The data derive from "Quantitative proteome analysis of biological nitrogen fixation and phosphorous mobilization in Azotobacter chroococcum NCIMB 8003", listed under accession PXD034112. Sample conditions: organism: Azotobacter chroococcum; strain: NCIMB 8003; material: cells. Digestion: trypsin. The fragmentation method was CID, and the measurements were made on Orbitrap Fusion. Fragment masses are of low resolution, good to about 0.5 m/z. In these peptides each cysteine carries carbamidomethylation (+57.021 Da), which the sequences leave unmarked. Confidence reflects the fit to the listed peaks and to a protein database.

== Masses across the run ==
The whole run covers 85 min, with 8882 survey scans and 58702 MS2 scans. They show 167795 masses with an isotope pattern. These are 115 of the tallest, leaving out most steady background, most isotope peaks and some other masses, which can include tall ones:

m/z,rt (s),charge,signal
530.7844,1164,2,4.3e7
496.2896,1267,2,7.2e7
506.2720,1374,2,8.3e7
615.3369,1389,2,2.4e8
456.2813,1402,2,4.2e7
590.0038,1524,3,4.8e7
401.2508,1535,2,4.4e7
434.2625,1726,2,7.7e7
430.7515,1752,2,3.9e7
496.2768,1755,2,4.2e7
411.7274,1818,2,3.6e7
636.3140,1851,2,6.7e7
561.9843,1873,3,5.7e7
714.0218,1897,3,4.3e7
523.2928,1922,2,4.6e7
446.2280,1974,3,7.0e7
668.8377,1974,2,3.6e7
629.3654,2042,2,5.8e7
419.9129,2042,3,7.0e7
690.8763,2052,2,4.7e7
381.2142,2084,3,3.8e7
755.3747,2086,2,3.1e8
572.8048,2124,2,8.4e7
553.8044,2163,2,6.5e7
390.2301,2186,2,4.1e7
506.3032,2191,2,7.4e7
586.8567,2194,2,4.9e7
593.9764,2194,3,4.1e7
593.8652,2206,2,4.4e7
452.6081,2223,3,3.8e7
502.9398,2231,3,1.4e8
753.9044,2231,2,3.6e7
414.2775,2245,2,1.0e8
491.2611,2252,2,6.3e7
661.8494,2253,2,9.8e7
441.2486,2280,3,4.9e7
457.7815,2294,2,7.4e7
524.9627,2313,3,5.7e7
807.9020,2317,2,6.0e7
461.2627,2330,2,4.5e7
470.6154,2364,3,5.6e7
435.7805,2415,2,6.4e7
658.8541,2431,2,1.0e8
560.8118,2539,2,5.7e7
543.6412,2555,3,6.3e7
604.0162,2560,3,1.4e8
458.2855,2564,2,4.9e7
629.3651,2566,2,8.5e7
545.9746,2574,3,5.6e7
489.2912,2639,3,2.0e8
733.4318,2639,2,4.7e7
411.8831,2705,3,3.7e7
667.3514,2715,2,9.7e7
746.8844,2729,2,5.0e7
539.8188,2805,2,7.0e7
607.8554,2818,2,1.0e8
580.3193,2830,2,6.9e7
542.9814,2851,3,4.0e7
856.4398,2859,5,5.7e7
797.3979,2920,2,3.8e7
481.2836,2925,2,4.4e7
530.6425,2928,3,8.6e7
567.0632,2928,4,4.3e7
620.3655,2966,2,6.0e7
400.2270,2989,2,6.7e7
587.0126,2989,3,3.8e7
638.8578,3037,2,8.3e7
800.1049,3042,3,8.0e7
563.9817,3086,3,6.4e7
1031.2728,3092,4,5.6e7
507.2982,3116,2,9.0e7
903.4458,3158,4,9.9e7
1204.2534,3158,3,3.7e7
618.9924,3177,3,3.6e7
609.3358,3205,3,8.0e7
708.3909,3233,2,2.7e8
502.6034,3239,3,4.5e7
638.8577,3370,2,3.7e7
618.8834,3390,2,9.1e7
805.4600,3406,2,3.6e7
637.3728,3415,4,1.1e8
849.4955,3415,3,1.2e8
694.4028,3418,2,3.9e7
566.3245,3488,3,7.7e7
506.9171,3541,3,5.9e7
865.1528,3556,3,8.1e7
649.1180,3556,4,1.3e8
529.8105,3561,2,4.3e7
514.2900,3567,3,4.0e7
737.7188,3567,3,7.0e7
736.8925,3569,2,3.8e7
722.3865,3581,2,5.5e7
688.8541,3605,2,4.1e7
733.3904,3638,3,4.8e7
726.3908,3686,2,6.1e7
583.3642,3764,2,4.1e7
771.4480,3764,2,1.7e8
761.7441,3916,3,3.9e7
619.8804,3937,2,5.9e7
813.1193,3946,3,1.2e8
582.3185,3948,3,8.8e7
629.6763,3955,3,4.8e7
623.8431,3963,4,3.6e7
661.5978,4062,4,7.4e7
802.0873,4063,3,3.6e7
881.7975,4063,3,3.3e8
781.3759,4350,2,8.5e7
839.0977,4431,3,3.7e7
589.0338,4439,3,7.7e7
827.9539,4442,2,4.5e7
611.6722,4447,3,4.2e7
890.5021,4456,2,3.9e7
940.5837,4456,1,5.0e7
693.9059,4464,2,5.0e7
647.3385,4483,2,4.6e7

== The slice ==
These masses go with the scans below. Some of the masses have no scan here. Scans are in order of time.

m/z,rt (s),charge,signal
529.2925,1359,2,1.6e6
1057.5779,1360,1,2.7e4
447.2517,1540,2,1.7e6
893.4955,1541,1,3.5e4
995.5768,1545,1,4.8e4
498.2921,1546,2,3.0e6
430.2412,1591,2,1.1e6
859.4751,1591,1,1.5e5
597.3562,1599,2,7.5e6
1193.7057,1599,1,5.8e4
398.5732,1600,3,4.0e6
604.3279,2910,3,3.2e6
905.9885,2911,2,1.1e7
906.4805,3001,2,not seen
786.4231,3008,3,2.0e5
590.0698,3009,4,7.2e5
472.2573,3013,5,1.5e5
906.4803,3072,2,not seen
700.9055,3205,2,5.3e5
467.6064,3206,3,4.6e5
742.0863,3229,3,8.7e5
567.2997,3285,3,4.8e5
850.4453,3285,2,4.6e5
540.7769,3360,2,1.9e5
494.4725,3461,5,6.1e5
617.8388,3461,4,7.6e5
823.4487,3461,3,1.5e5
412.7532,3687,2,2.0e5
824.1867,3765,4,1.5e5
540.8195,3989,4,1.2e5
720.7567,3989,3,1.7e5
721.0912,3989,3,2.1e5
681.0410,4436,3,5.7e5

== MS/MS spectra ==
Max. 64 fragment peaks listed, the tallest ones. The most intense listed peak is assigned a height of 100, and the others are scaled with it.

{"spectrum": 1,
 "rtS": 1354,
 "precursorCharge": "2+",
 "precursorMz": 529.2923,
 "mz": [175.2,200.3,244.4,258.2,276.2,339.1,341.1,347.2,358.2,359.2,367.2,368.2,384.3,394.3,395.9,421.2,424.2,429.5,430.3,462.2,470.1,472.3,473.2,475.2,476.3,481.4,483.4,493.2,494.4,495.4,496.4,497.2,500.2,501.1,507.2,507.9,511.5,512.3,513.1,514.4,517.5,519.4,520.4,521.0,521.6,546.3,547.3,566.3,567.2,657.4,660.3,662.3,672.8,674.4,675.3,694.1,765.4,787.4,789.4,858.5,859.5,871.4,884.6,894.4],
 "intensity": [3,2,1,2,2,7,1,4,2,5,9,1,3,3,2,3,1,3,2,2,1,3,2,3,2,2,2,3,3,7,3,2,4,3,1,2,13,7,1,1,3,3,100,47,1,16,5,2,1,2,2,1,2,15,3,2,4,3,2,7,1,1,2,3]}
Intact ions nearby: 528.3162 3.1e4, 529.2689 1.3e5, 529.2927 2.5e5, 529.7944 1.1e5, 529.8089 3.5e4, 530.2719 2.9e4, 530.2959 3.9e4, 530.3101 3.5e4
Assignment: QAALQAQAEK
ID confidence: 99%
Peaks accounted for:
- 347.2: y3
- 475.2: y4
- 546.3: y5
- 674.4: y6
- 787.4: y7
- 394.3: y7(2+)
- 858.5: y8
- 384.3: b4
- 512.3: b5
- 657.4: y6-NH3
- 367.2: b4-NH3
- 495.4: b5-NH3
- 566.3: b6-NH3
- 765.4: b8-NH3
- 894.4: b9-NH3
- 520.4: p-H2O(2+)
- 368.2: b4-NH3 isotope
- 496.4: b5-NH3 isotope
- 547.3: y5 isotope
- 675.3: y6 isotope
- 859.5: y8 isotope

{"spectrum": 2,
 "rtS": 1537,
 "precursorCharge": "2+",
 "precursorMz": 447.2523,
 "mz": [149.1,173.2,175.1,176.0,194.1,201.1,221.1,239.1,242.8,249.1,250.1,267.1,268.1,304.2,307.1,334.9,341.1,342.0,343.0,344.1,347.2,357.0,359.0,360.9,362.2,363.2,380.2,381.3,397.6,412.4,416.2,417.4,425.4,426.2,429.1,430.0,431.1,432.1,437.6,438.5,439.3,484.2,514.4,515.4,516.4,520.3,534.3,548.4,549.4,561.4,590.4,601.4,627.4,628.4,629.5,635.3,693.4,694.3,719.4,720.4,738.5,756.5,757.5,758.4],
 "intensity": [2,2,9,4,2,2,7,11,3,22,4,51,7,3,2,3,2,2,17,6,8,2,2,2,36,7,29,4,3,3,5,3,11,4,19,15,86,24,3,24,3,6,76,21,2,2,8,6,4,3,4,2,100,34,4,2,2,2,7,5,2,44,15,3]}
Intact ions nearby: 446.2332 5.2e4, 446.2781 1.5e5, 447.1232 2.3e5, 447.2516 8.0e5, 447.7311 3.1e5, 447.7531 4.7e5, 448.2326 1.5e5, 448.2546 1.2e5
Assignment: HEIPIER
ID confidence: 99%
Peaks accounted for:
- 175.1: y1
- 304.2: y2
- 514.4: y4
- 627.4: y5
- 756.5: y6
- 267.1: b2
- 380.2: b3
- 590.4: b5
- 719.4: b6
- 738.5: y6-H2O
- 249.1: b2-H2O
- 362.2: b3-H2O
- 239.1: a2
- 438.5: p-H2O(2+)
- 363.2: b3-H2O isotope
- 381.3: b3 isotope
- 515.4: y4 isotope
- 628.4: y5 isotope
- 757.5: y6 isotope

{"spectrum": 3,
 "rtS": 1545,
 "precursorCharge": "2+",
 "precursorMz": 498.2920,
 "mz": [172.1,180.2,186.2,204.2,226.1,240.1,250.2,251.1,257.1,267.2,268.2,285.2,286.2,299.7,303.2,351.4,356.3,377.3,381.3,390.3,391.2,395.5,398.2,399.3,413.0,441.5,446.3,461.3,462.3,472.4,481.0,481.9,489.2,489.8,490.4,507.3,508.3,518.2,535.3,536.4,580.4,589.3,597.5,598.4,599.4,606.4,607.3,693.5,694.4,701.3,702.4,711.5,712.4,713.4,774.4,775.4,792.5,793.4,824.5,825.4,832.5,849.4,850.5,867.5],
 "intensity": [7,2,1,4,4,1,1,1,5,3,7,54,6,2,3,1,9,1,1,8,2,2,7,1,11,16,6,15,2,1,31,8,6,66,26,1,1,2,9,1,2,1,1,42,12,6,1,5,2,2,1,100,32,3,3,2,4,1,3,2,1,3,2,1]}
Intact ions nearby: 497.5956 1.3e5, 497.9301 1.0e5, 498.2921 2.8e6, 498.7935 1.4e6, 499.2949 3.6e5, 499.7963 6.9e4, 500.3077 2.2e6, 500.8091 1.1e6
Assignment: NGIIHASVGK
ID confidence: 99%
Peaks accounted for:
- 204.2: y2
- 303.2: y3
- 390.3: y4
- 461.3: y5
- 598.4: y6
- 299.7: y6(2+)
- 711.5: y7
- 356.3: y7(2+)
- 824.5: y8
- 413.0: y8(2+)
- 441.5: y9(2+)
- 172.1: b2
- 285.2: b3
- 398.2: b4
- 535.3: b5
- 606.4: b6
- 792.5: b8
- 849.4: b9
- 580.4: y6-H2O
- 267.2: b3-H2O
- 268.2: b3-NH3
- 774.4: b8-H2O
- 257.1: a3
- 391.2: y4 isotope
- 399.3: b4 isotope
- 462.3: y5 isotope
- 536.4: b5 isotope
- 599.4: y6 isotope
- 607.3: b6 isotope
- 712.4: y7 isotope
- 793.4: b8 isotope
- 825.4: y8 isotope
- 850.5: b9 isotope

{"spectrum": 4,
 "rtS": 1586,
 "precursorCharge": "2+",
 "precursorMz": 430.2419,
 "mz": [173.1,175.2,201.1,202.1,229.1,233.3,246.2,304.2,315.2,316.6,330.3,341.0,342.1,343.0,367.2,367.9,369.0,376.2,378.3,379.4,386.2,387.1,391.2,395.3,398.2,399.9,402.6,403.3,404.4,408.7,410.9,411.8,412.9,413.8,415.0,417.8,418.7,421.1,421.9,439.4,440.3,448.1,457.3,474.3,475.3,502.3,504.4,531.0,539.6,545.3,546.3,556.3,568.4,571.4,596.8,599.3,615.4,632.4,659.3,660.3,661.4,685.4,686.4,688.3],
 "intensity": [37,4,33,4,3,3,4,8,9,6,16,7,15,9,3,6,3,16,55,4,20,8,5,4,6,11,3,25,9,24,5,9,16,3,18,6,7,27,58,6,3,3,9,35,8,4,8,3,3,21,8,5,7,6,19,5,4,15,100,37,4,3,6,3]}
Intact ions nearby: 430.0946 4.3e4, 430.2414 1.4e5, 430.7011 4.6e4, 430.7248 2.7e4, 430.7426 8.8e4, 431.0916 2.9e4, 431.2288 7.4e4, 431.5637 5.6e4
Assignment: SLNAAVER
ID confidence: 99%
Peaks accounted for:
- 175.2: y1
- 304.2: y2
- 403.3: y3
- 474.3: y4
- 545.3: y5
- 659.3: y6
- 330.3: y6(2+)
- 201.1: b2
- 315.2: b3
- 386.2: b4
- 457.3: b5
- 556.3: b6
- 685.4: b7
- 173.1: a2
- 404.4: y3 isotope
- 475.3: y4 isotope
- 546.3: y5 isotope
- 660.3: y6 isotope

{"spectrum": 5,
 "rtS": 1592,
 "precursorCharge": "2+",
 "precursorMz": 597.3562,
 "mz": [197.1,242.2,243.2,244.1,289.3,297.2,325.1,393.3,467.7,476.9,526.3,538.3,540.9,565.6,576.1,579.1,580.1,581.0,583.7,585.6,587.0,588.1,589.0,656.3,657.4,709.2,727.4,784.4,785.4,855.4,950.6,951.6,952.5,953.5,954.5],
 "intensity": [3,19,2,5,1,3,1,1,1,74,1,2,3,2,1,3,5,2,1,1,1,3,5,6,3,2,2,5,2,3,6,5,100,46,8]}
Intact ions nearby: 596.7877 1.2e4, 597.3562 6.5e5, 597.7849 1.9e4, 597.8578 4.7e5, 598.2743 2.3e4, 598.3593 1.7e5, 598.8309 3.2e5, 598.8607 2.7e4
Assignment: LKPAGAPSVEPK
ID confidence: 99%
Peaks accounted for:
- 244.1: y2
- 656.3: y6
- 784.4: y8
- 855.4: y9
- 952.5: y10
- 476.9: y10(2+)
- 540.9: y11(2+)
- 242.2: b2
- 538.3: b6
- 950.6: b10
- 657.4: y6 isotope
- 785.4: y8 isotope
- 953.5: y10 isotope

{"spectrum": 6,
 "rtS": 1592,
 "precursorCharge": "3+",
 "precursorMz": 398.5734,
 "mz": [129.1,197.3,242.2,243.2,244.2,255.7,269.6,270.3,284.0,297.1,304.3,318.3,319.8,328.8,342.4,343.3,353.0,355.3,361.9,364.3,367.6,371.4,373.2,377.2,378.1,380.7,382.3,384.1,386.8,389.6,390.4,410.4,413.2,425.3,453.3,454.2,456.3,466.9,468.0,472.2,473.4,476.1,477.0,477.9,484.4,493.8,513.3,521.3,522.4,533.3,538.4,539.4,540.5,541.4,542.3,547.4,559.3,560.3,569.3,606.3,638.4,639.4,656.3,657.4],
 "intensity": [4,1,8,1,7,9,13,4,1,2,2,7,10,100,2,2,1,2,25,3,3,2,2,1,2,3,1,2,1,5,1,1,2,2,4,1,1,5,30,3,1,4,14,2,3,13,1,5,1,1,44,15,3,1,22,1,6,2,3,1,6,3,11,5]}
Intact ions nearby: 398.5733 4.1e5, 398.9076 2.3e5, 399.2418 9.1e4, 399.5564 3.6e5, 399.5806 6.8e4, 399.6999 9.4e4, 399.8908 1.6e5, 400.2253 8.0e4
Same neutral mass as scan 5, in a different charge state and at about the same time. Shared peaks include scan 5's b2, b6, y2, y6 and y10(2+).
Assignment: LKPAGAPSVEPK
ID confidence: 99%
Peaks accounted for:
- 244.2: y2
- 472.2: y4
- 559.3: y5
- 656.3: y6
- 328.8: y6(2+)
- 364.3: y7(2+)
- 477.0: y10(2+)
- 242.2: b2
- 538.4: b6
- 269.6: b6(2+)
- 318.3: b7(2+)
- 361.9: b8(2+)
- 129.1: y1-H2O
- 542.3: y5-NH3
- 638.4: y6-H2O
- 319.8: y6-H2O(2+)
- 468.0: y10-H2O(2+)
- 521.3: b6-NH3
- 522.4: b6-NH3 isotope
- 539.4: b6 isotope
- 560.3: y5 isotope
- 657.4: y6 isotope

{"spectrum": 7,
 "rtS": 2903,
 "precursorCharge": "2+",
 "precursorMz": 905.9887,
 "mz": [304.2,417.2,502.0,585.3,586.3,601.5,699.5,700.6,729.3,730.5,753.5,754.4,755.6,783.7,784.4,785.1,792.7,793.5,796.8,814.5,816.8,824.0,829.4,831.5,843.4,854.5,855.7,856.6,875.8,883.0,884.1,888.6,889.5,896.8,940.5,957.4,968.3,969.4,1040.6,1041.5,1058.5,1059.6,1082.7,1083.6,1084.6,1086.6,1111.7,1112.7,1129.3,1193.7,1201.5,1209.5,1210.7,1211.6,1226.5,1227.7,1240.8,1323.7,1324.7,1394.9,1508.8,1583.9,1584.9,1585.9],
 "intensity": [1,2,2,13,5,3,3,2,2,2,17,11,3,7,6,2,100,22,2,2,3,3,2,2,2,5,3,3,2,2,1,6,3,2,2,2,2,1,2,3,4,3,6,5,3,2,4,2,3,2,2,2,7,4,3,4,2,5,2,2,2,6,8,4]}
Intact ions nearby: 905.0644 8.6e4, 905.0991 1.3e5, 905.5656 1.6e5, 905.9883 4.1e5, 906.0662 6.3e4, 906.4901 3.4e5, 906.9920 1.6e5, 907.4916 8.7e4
Assignment: VQPYLQNNTPAPAIER
ID confidence: 99%
Peaks accounted for:
- 304.2: y2
- 585.3: y5
- 753.5: y7
- 854.5: y8
- 1082.7: y10
- 1210.7: y11
- 1583.9: y14
- 792.7: y14(2+)
- 856.6: y15(2+)
- 601.5: b5
- 729.3: b6
- 843.4: b7
- 957.4: b8
- 1058.5: b9
- 1226.5: b11
- 1193.7: y11-NH3
- 1041.5: b9-NH3
- 586.3: y5 isotope
- 855.7: y8 isotope
- 1059.6: b9 isotope
- 1211.6: y11 isotope

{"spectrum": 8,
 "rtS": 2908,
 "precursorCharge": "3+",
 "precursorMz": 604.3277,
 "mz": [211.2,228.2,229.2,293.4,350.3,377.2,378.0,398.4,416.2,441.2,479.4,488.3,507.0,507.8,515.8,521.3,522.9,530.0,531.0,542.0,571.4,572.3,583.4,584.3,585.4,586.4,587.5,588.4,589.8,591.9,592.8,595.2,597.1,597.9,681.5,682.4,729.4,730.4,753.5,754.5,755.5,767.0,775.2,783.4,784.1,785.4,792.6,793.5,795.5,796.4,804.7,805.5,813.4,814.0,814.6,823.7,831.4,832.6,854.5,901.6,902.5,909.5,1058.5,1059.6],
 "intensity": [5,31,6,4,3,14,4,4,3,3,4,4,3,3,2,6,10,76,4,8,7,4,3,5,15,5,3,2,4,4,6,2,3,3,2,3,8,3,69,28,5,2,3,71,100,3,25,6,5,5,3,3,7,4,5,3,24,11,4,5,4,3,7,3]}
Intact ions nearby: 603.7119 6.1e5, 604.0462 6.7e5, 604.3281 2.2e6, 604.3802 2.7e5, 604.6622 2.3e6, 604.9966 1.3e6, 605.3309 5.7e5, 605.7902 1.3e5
Same neutral mass as scan 7, at another charge and at about the same time. The peaks in common include that scan's b6, b9, y5, y7, y8 and y14(2+).
Assignment: VQPYLQNNTPAPAIER
ID confidence: 90%
Peaks accounted for:
- 585.4: y5
- 753.5: y7
- 377.2: y7(2+)
- 854.5: y8
- 542.0: y10(2+)
- 792.6: y14(2+)
- 228.2: b2
- 729.4: b6
- 1058.5: b9
- 530.0: b9(2+)
- 783.4: y14-H2O(2+)
- 211.2: b2-NH3
- 584.3: b5-NH3
- 586.4: y5 isotope
- 730.4: b6 isotope
- 1059.6: b9 isotope

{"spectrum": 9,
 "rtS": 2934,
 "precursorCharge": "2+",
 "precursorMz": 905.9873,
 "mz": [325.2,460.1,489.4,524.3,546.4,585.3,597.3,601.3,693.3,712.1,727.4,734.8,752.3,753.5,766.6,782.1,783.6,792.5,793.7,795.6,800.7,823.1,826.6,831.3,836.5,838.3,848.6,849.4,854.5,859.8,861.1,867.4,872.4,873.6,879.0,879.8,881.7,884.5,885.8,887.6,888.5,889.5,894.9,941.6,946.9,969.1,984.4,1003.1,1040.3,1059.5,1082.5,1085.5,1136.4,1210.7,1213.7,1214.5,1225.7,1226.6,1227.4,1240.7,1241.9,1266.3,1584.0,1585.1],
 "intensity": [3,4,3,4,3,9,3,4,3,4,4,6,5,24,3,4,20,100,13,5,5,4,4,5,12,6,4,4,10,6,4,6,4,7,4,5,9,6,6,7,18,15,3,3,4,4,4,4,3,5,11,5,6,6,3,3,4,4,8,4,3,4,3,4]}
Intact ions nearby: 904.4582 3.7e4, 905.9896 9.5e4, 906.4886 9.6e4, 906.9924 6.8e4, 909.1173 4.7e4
The same neutral mass as scan 8, at another charge and at about the same time. Recurring here: that scan's y5, y7, y8 and y14(2+).
Assignment: VQPYLQNNTPAPAIER
ID confidence: 90%
Peaks accounted for:
- 585.3: y5
- 753.5: y7
- 854.5: y8
- 1082.5: y10
- 1210.7: y11
- 1584.0: y14
- 792.5: y14(2+)
- 325.2: b3
- 601.3: b5
- 1226.6: b11
- 836.5: y8-H2O
- 783.6: y14-H2O(2+)
- 826.6: b7-NH3
- 1585.1: y14 isotope

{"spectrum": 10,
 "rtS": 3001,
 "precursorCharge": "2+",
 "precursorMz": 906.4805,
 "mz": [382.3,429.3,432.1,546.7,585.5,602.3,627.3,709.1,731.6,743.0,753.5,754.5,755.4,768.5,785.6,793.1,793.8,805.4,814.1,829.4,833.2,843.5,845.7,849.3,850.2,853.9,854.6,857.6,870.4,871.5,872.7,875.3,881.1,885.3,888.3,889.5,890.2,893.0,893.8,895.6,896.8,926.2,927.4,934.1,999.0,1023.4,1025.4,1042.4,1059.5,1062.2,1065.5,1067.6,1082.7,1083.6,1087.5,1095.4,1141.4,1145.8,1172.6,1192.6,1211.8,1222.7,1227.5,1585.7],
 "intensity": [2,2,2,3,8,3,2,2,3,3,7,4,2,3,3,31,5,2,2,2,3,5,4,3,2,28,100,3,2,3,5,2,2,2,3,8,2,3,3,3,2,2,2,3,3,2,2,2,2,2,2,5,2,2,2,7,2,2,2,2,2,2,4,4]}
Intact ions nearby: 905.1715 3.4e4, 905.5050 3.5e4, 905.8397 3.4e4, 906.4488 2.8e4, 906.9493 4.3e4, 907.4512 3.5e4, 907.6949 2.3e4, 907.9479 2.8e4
Relative to scan 7, the neutral mass is about 0.98 Da heavier. Shared peaks include scan 7's b7, y5, y7, y8 and y14(2+).
Assignment: VQPYLQNN[Deamidated]TPAPAIER
ID confidence: 70%
Alternatives: VQPYLQN[Deamidated]NTPAPAIER - 5%; none of these - 25%
Positional isomers that this scan does not fully resolve.
Fragments explained for the first candidate:
- 585.5: y5
- 753.5: y7
- 854.6: y8
- 1083.6: y10
- 793.1: y14(2+)
- 843.5: b7
- 1227.5: b11

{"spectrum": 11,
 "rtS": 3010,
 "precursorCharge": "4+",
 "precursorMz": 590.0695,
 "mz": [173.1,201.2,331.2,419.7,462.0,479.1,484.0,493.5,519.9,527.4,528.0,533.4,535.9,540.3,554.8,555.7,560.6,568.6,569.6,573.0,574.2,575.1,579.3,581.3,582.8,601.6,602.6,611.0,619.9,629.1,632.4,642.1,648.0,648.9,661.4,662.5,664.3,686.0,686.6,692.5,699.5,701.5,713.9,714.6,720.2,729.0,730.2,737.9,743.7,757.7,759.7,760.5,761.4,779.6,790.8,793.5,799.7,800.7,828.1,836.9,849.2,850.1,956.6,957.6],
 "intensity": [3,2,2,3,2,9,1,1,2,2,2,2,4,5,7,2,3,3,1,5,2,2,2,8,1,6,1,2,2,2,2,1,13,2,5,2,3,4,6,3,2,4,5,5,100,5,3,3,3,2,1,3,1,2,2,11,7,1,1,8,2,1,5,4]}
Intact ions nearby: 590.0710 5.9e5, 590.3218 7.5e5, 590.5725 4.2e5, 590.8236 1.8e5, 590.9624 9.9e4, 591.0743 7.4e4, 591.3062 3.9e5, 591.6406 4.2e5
Assignment: SLTDQRVWDHYPVVSDKLAK
ID confidence: 99%
Peaks accounted for:
- 661.4: y6
- 760.5: y7
- 956.6: y9
- 479.1: y9(2+)
- 686.6: y12(2+)
- 648.0: y16(3+)
- 720.2: y18(3+)
- 173.1: a2
- 662.5: y6 isotope
- 761.4: y7 isotope
- 957.6: y9 isotope

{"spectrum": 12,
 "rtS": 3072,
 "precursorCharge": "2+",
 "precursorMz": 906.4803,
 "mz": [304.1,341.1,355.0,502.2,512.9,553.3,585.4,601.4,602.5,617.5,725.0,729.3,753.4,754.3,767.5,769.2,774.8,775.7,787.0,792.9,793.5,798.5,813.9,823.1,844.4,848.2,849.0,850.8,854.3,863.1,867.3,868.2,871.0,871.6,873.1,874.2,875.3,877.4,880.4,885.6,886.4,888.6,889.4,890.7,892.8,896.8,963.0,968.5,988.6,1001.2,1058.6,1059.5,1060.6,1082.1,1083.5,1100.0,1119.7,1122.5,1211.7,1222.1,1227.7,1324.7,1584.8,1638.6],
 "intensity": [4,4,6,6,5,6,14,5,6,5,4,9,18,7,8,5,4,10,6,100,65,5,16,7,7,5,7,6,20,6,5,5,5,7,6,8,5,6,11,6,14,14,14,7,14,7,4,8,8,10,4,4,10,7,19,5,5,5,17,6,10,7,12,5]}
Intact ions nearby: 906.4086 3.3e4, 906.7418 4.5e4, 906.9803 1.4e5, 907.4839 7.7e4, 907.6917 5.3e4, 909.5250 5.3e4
Compared with scan 7, the neutral mass is about 0.98 Da heavier. Recurring here: scan 7's b5, b6, y2, y5, y7, y8 and y14(2+).
Assignment: VQPYLQN[Deamidated]NTPAPAIER
ID confidence: 95%
Peaks accounted for:
- 304.1: y2
- 585.4: y5
- 753.4: y7
- 854.3: y8
- 968.5: y9
- 1083.5: y10
- 1211.7: y11
- 1584.8: y14
- 792.9: y14(2+)
- 601.4: b5
- 729.3: b6
- 844.4: b7
- 1059.5: b9
- 1227.7: b11
- 754.3: y7 isotope

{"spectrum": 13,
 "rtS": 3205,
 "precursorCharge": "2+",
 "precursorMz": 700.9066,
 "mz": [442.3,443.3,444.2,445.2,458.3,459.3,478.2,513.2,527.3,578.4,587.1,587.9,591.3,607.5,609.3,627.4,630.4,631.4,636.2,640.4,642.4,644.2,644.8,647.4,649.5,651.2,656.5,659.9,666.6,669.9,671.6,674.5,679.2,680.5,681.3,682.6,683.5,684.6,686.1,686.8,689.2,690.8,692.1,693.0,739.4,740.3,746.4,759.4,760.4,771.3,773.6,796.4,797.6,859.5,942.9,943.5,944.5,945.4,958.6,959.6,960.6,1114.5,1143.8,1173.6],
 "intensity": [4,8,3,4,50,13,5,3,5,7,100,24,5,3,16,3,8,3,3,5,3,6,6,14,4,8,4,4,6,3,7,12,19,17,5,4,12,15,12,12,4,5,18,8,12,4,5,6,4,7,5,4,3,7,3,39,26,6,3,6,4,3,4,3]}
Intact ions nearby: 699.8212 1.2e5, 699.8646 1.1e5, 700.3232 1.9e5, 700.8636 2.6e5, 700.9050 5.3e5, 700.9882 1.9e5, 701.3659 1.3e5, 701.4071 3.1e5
Assignment: TRLASLEGDLGLR
ID confidence: 90%
Peaks accounted for:
- 458.3: y4
- 630.4: y6
- 759.4: y7
- 959.6: y9
- 1143.8: y11
- 442.3: b4
- 642.4: b6
- 771.3: b7
- 943.5: b9
- 692.1: p-H2O(2+)
- 459.3: y4 isotope
- 631.4: y6 isotope
- 760.4: y7 isotope
- 944.5: b9 isotope
- 960.6: y9 isotope

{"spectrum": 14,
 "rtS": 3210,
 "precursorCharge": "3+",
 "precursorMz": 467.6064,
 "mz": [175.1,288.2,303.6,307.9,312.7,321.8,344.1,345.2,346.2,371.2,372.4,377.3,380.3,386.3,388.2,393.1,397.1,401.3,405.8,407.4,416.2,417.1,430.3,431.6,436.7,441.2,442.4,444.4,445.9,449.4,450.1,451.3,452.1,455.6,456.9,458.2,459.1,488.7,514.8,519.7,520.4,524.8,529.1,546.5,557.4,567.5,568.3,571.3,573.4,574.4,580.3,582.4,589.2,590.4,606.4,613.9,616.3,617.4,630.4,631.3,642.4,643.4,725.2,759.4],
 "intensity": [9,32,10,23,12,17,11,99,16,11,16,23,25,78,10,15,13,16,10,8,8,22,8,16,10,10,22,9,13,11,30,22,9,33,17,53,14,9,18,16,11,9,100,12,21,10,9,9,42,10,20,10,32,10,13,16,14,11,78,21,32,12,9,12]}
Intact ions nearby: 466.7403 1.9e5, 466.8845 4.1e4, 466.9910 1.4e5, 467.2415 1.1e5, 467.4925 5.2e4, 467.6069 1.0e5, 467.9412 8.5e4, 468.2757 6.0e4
The same neutral mass as scan 13, at another charge and at about the same time. Shared peaks include that scan's b4, b6, y4, y6 and y7.
Assignment: TRLASLEGDLGLR
ID confidence: 99%
Peaks accounted for:
- 175.1: y1
- 288.2: y2
- 345.2: y3
- 458.2: y4
- 573.4: y5
- 630.4: y6
- 759.4: y7
- 380.3: y7(2+)
- 436.7: y8(2+)
- 371.2: b3
- 442.4: b4
- 642.4: b6
- 321.8: b6(2+)
- 386.3: b7(2+)
- 529.1: b10(2+)
- 557.4: b11(2+)
- 613.9: b12(2+)
- 459.1: y4 isotope
- 574.4: y5 isotope
- 631.3: y6 isotope
- 643.4: b6 isotope

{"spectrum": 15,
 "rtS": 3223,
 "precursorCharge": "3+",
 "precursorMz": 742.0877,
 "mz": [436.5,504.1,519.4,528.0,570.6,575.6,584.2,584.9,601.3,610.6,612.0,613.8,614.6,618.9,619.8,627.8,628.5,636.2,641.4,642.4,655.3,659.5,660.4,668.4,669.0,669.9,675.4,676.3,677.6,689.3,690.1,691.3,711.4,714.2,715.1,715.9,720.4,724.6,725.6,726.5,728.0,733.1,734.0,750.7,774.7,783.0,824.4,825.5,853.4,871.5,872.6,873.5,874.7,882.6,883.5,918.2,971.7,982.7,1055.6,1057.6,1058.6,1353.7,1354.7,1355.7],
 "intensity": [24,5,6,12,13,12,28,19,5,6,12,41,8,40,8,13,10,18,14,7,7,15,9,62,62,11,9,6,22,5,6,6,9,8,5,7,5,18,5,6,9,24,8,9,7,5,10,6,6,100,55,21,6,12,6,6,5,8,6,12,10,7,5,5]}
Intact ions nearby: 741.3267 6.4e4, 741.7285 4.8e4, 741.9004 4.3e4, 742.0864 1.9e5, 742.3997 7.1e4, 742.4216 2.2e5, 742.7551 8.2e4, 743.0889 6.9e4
Assignment: RGLNVNNTGAGISVPVGTATLGR
ID confidence: 90%
Peaks accounted for:
- 675.4: y7
- 871.5: y9
- 436.5: y9(2+)
- 1057.6: y11
- 528.0: b11(2+)
- 584.2: b12(2+)
- 627.8: b13(2+)
- 1353.7: b14
- 677.6: b14(2+)
- 601.3: y6-NH3
- 853.4: y9-H2O
- 618.9: b13-H2O(2+)
- 668.4: b14-H2O(2+)
- 872.6: y9 isotope
- 1058.6: y11 isotope
- 1354.7: b14 isotope

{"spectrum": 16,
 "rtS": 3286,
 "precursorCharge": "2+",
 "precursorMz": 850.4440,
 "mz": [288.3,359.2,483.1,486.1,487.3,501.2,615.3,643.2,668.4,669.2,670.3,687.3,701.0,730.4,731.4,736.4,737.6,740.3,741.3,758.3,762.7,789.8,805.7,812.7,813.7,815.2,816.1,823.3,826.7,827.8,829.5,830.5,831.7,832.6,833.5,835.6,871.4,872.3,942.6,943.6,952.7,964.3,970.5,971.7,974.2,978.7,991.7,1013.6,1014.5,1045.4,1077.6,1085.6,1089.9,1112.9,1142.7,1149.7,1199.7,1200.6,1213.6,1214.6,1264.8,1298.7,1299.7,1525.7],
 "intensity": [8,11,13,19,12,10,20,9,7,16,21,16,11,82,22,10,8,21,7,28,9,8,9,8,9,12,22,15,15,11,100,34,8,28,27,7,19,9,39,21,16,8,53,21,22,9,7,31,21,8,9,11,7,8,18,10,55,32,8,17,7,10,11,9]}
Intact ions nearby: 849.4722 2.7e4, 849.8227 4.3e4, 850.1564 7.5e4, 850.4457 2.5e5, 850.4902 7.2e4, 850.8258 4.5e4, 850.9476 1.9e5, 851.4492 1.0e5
Assignment: GGASEVGEAIVDQQALR
ID confidence: 99%
Peaks accounted for:
- 288.3: y2
- 359.2: y3
- 487.3: y4
- 615.3: y5
- 730.4: y6
- 829.5: y7
- 942.6: y8
- 1013.6: y9
- 1142.7: y10
- 1199.7: y11
- 1298.7: y12
- 501.2: b6
- 687.3: b8
- 758.3: b9
- 871.4: b10
- 970.5: b11
- 1085.6: b12
- 1213.6: b13
- 1525.7: b16
- 740.3: b9-H2O
- 731.4: y6 isotope
- 830.5: y7 isotope
- 872.3: b10 isotope
- 943.6: y8 isotope
- 971.7: b11 isotope
- 1014.5: y9 isotope
- 1200.6: y11 isotope

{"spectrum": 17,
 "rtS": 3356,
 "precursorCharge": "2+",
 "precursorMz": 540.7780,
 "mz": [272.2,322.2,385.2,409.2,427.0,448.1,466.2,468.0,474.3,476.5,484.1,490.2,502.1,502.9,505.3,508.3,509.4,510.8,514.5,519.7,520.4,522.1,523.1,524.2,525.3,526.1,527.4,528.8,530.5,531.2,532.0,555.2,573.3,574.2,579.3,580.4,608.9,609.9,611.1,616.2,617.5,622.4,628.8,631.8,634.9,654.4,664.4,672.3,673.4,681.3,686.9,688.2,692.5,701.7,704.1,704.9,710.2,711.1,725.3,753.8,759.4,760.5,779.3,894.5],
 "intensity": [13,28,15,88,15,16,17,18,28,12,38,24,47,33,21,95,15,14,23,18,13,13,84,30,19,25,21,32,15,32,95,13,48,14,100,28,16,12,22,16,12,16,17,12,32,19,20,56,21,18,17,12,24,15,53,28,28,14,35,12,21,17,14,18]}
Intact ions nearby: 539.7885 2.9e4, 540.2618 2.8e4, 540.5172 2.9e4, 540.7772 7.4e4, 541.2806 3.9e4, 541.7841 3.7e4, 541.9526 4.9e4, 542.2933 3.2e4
Assignment: DADSLAVSFR
ID confidence: 99%
Peaks accounted for:
- 322.2: y2
- 409.2: y3
- 508.3: y4
- 579.3: y5
- 692.5: y6
- 779.3: y7
- 894.5: y8
- 502.1: b5
- 573.3: b6
- 672.3: b7
- 759.4: b8
- 555.2: b6-H2O
- 532.0: p-H2O(2+)
- 509.4: y4 isotope
- 574.2: b6 isotope
- 580.4: y5 isotope
- 673.4: b7 isotope

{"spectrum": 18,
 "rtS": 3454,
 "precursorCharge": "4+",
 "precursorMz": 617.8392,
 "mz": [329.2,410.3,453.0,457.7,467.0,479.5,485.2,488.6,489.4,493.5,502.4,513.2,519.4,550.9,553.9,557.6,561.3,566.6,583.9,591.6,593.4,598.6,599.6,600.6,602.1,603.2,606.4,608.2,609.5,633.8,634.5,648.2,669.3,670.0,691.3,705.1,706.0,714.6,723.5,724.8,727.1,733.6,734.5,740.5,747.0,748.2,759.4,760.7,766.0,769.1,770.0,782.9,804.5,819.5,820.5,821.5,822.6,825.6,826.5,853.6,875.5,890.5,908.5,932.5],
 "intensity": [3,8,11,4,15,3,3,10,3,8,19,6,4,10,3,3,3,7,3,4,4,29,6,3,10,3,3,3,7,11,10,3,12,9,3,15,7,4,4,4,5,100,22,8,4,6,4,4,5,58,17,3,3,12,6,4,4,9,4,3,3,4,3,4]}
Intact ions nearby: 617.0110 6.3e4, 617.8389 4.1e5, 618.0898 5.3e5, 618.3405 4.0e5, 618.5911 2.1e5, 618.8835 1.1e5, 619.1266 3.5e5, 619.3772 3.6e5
Assignment: TAKYGGLGALAGAAAGALIDHDNRGK
ID confidence: 90%
Peaks accounted for:
- 598.6: y11(2+)
- 633.8: y12(2+)
- 705.1: y14(2+)
- 733.6: y15(2+)
- 769.1: y16(2+)
- 825.6: y17(2+)
- 550.9: y17(3+)
- 691.3: b7
- 819.5: b9
- 932.5: b10
- 467.0: b10(2+)
- 502.4: b11(2+)
- 602.1: b14(2+)
- 669.3: y13(2+) or y22(3+)
- 820.5: b9 isotope

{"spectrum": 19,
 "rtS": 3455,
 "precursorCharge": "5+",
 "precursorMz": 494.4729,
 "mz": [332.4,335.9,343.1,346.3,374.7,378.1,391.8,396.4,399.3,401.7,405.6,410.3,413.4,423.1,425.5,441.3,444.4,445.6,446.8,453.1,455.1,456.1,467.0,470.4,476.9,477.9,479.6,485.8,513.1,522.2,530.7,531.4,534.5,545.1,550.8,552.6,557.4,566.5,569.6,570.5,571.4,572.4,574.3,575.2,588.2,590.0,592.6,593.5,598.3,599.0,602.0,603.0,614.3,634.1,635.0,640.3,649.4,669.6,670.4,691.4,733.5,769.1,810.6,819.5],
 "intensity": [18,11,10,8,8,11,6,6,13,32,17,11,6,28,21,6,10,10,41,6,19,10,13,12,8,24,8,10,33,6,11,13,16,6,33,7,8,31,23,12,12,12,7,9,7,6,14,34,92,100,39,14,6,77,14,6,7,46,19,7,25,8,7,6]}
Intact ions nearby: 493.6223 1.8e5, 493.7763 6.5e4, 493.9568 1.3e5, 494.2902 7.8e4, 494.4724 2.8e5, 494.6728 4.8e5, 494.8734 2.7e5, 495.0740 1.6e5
The same neutral mass as scan 18, in a different charge state and at about the same time. Shared peaks include scan 18's b7, b9, b10(2+), b14(2+), y11(2+), y12(2+), y15(2+) and y17(3+).
Assignment: TAKYGGLGALAGAAAGALIDHDNRGK
ID confidence: 90%
Peaks accounted for:
- 477.9: y8(2+)
- 598.3: y11(2+)
- 634.1: y12(2+)
- 669.6: y13(2+)
- 446.8: y13(3+)
- 733.5: y15(2+)
- 513.1: y16(3+)
- 550.8: y17(3+)
- 691.4: b7
- 346.3: b7(2+)
- 374.7: b8(2+)
- 819.5: b9
- 410.3: b9(2+)
- 467.0: b10(2+)
- 566.5: b13(2+)
- 602.0: b14(2+)

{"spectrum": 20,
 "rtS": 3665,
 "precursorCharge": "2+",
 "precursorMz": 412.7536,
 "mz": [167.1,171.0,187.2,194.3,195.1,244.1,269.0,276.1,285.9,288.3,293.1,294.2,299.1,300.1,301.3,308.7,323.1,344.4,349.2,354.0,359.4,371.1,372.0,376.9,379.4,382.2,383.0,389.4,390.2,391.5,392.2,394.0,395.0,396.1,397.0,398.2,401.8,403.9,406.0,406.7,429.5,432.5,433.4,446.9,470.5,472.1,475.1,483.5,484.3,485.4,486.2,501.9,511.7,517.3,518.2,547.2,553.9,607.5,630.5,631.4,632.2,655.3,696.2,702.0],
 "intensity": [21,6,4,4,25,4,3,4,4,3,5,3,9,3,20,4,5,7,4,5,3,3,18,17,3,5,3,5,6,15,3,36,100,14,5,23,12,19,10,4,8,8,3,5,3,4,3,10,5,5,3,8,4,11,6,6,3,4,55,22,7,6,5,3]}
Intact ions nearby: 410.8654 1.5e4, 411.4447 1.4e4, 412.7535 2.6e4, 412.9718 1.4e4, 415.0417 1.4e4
Assignment: no peptide assigned

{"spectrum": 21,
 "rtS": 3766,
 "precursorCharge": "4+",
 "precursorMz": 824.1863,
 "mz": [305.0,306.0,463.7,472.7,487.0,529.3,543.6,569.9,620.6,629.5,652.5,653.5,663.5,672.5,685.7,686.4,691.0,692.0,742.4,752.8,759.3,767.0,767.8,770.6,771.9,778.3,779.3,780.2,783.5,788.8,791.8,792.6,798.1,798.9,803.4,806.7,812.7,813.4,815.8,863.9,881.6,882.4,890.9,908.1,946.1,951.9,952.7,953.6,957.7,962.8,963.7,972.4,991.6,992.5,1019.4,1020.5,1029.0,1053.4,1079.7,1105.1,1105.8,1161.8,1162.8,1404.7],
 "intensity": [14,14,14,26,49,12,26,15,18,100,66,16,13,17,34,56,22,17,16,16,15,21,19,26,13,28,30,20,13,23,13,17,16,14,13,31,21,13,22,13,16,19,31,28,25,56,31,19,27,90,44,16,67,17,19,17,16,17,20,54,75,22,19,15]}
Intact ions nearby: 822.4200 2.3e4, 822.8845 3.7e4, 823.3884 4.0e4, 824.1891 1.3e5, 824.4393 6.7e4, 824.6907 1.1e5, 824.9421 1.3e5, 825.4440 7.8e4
Assignment: HGQPWGDGHLGDLPALYVGADGKATQPVLAPR
ID confidence: 90%
Peaks accounted for:
- 652.5: y6
- 881.6: y8
- 691.0: y14(2+)
- 962.8: y19(2+)
- 1019.4: y20(2+)
- 1105.1: y22(2+)
- 1161.8: y23(2+)
- 991.6: y29(3+)
- 663.5: b6
- 778.3: b7
- 972.4: b9
- 487.0: b9(2+)
- 543.6: b10(2+)
- 629.5: b12(2+)
- 685.7: b13(2+)
- 908.1: b17(2+)
- 957.7: b18(2+)
- 653.5: y6 isotope

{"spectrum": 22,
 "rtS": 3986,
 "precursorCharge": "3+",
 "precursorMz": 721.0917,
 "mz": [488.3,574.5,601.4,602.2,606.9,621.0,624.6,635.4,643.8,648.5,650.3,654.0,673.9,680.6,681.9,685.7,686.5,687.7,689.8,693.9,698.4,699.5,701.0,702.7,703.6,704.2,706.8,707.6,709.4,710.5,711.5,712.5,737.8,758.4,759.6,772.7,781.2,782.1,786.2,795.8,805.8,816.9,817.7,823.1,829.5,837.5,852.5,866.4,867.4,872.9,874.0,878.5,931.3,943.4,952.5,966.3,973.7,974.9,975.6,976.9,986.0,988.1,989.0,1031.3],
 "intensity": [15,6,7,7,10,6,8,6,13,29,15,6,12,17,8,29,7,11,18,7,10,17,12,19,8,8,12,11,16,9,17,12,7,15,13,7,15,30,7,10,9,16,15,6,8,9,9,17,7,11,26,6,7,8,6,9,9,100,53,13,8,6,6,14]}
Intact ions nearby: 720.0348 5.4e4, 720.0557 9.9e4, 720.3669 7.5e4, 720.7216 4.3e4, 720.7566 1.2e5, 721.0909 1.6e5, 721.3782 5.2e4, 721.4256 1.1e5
Assignment: VLSDLAVSEKAAFAAIVEKAK selected as M+1
ID confidence: 99%
Peaks accounted for:
- 574.5: y5
- 758.4: y7
- 829.5: y8
- 816.9: y16(2+)
- 931.3: y18(2+)
- 974.9: y19(2+)
- 1031.3: y20(2+)
- 698.4: b7

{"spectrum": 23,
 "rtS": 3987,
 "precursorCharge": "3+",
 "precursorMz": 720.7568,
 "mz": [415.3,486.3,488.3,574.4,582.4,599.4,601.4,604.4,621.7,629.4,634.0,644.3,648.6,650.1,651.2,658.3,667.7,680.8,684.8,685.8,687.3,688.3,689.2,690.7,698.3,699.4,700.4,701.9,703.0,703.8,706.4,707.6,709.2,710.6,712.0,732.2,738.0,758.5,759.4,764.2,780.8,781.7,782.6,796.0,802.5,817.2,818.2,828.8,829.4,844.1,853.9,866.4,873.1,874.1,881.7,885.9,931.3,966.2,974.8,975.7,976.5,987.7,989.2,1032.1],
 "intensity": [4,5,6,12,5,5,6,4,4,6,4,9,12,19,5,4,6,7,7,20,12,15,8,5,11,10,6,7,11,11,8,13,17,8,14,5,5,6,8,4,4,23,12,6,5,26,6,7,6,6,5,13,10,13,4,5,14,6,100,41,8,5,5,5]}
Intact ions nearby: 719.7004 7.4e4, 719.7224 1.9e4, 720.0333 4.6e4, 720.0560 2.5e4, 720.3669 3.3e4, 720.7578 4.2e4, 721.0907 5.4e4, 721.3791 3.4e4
Assignment: VLSDLAVSEKAAFAAIVEKAK
ID confidence: 99%
Peaks accounted for:
- 574.4: y5
- 687.3: y6
- 758.5: y7
- 829.4: y8
- 688.3: y13(2+)
- 781.7: y15(2+)
- 817.2: y16(2+)
- 931.3: y18(2+)
- 974.8: y19(2+)
- 650.1: y19(3+)
- 599.4: b6
- 698.3: b7
- 701.9: b14(2+)
- 648.6: b19(3+)

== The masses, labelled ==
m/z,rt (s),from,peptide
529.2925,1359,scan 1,QAALQAQAEK
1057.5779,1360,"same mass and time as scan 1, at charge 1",QAALQAQAEK
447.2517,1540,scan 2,HEIPIER
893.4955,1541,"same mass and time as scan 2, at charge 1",HEIPIER
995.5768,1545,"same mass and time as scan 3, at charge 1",NGIIHASVGK
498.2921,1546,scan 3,NGIIHASVGK
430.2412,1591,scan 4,SLNAAVER
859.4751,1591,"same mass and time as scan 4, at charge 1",SLNAAVER
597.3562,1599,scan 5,LKPAGAPSVEPK
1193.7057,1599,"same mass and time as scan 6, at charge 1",LKPAGAPSVEPK
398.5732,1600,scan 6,LKPAGAPSVEPK
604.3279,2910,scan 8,VQPYLQNNTPAPAIER
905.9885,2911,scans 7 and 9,VQPYLQNNTPAPAIER
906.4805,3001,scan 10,VQPYLQNN[Deamidated]TPAPAIER (uncertain)
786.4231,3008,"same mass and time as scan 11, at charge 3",SLTDQRVWDHYPVVSDKLAK
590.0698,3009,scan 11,SLTDQRVWDHYPVVSDKLAK
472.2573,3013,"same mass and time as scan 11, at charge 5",SLTDQRVWDHYPVVSDKLAK
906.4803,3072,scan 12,VQPYLQN[Deamidated]NTPAPAIER
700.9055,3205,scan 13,TRLASLEGDLGLR
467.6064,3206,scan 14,TRLASLEGDLGLR
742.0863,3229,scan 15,RGLNVNNTGAGISVPVGTATLGR
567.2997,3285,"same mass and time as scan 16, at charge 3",GGASEVGEAIVDQQALR
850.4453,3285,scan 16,GGASEVGEAIVDQQALR
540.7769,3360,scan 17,DADSLAVSFR
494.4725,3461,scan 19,TAKYGGLGALAGAAAGALIDHDNRGK
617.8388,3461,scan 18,TAKYGGLGALAGAAAGALIDHDNRGK
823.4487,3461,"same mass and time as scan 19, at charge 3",TAKYGGLGALAGAAAGALIDHDNRGK
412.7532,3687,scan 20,unassigned
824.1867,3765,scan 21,HGQPWGDGHLGDLPALYVGADGKATQPVLAPR
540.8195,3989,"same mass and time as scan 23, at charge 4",VLSDLAVSEKAAFAAIVEKAK
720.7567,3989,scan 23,VLSDLAVSEKAAFAAIVEKAK
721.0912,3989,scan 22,VLSDLAVSEKAAFAAIVEKAK selected as M+1
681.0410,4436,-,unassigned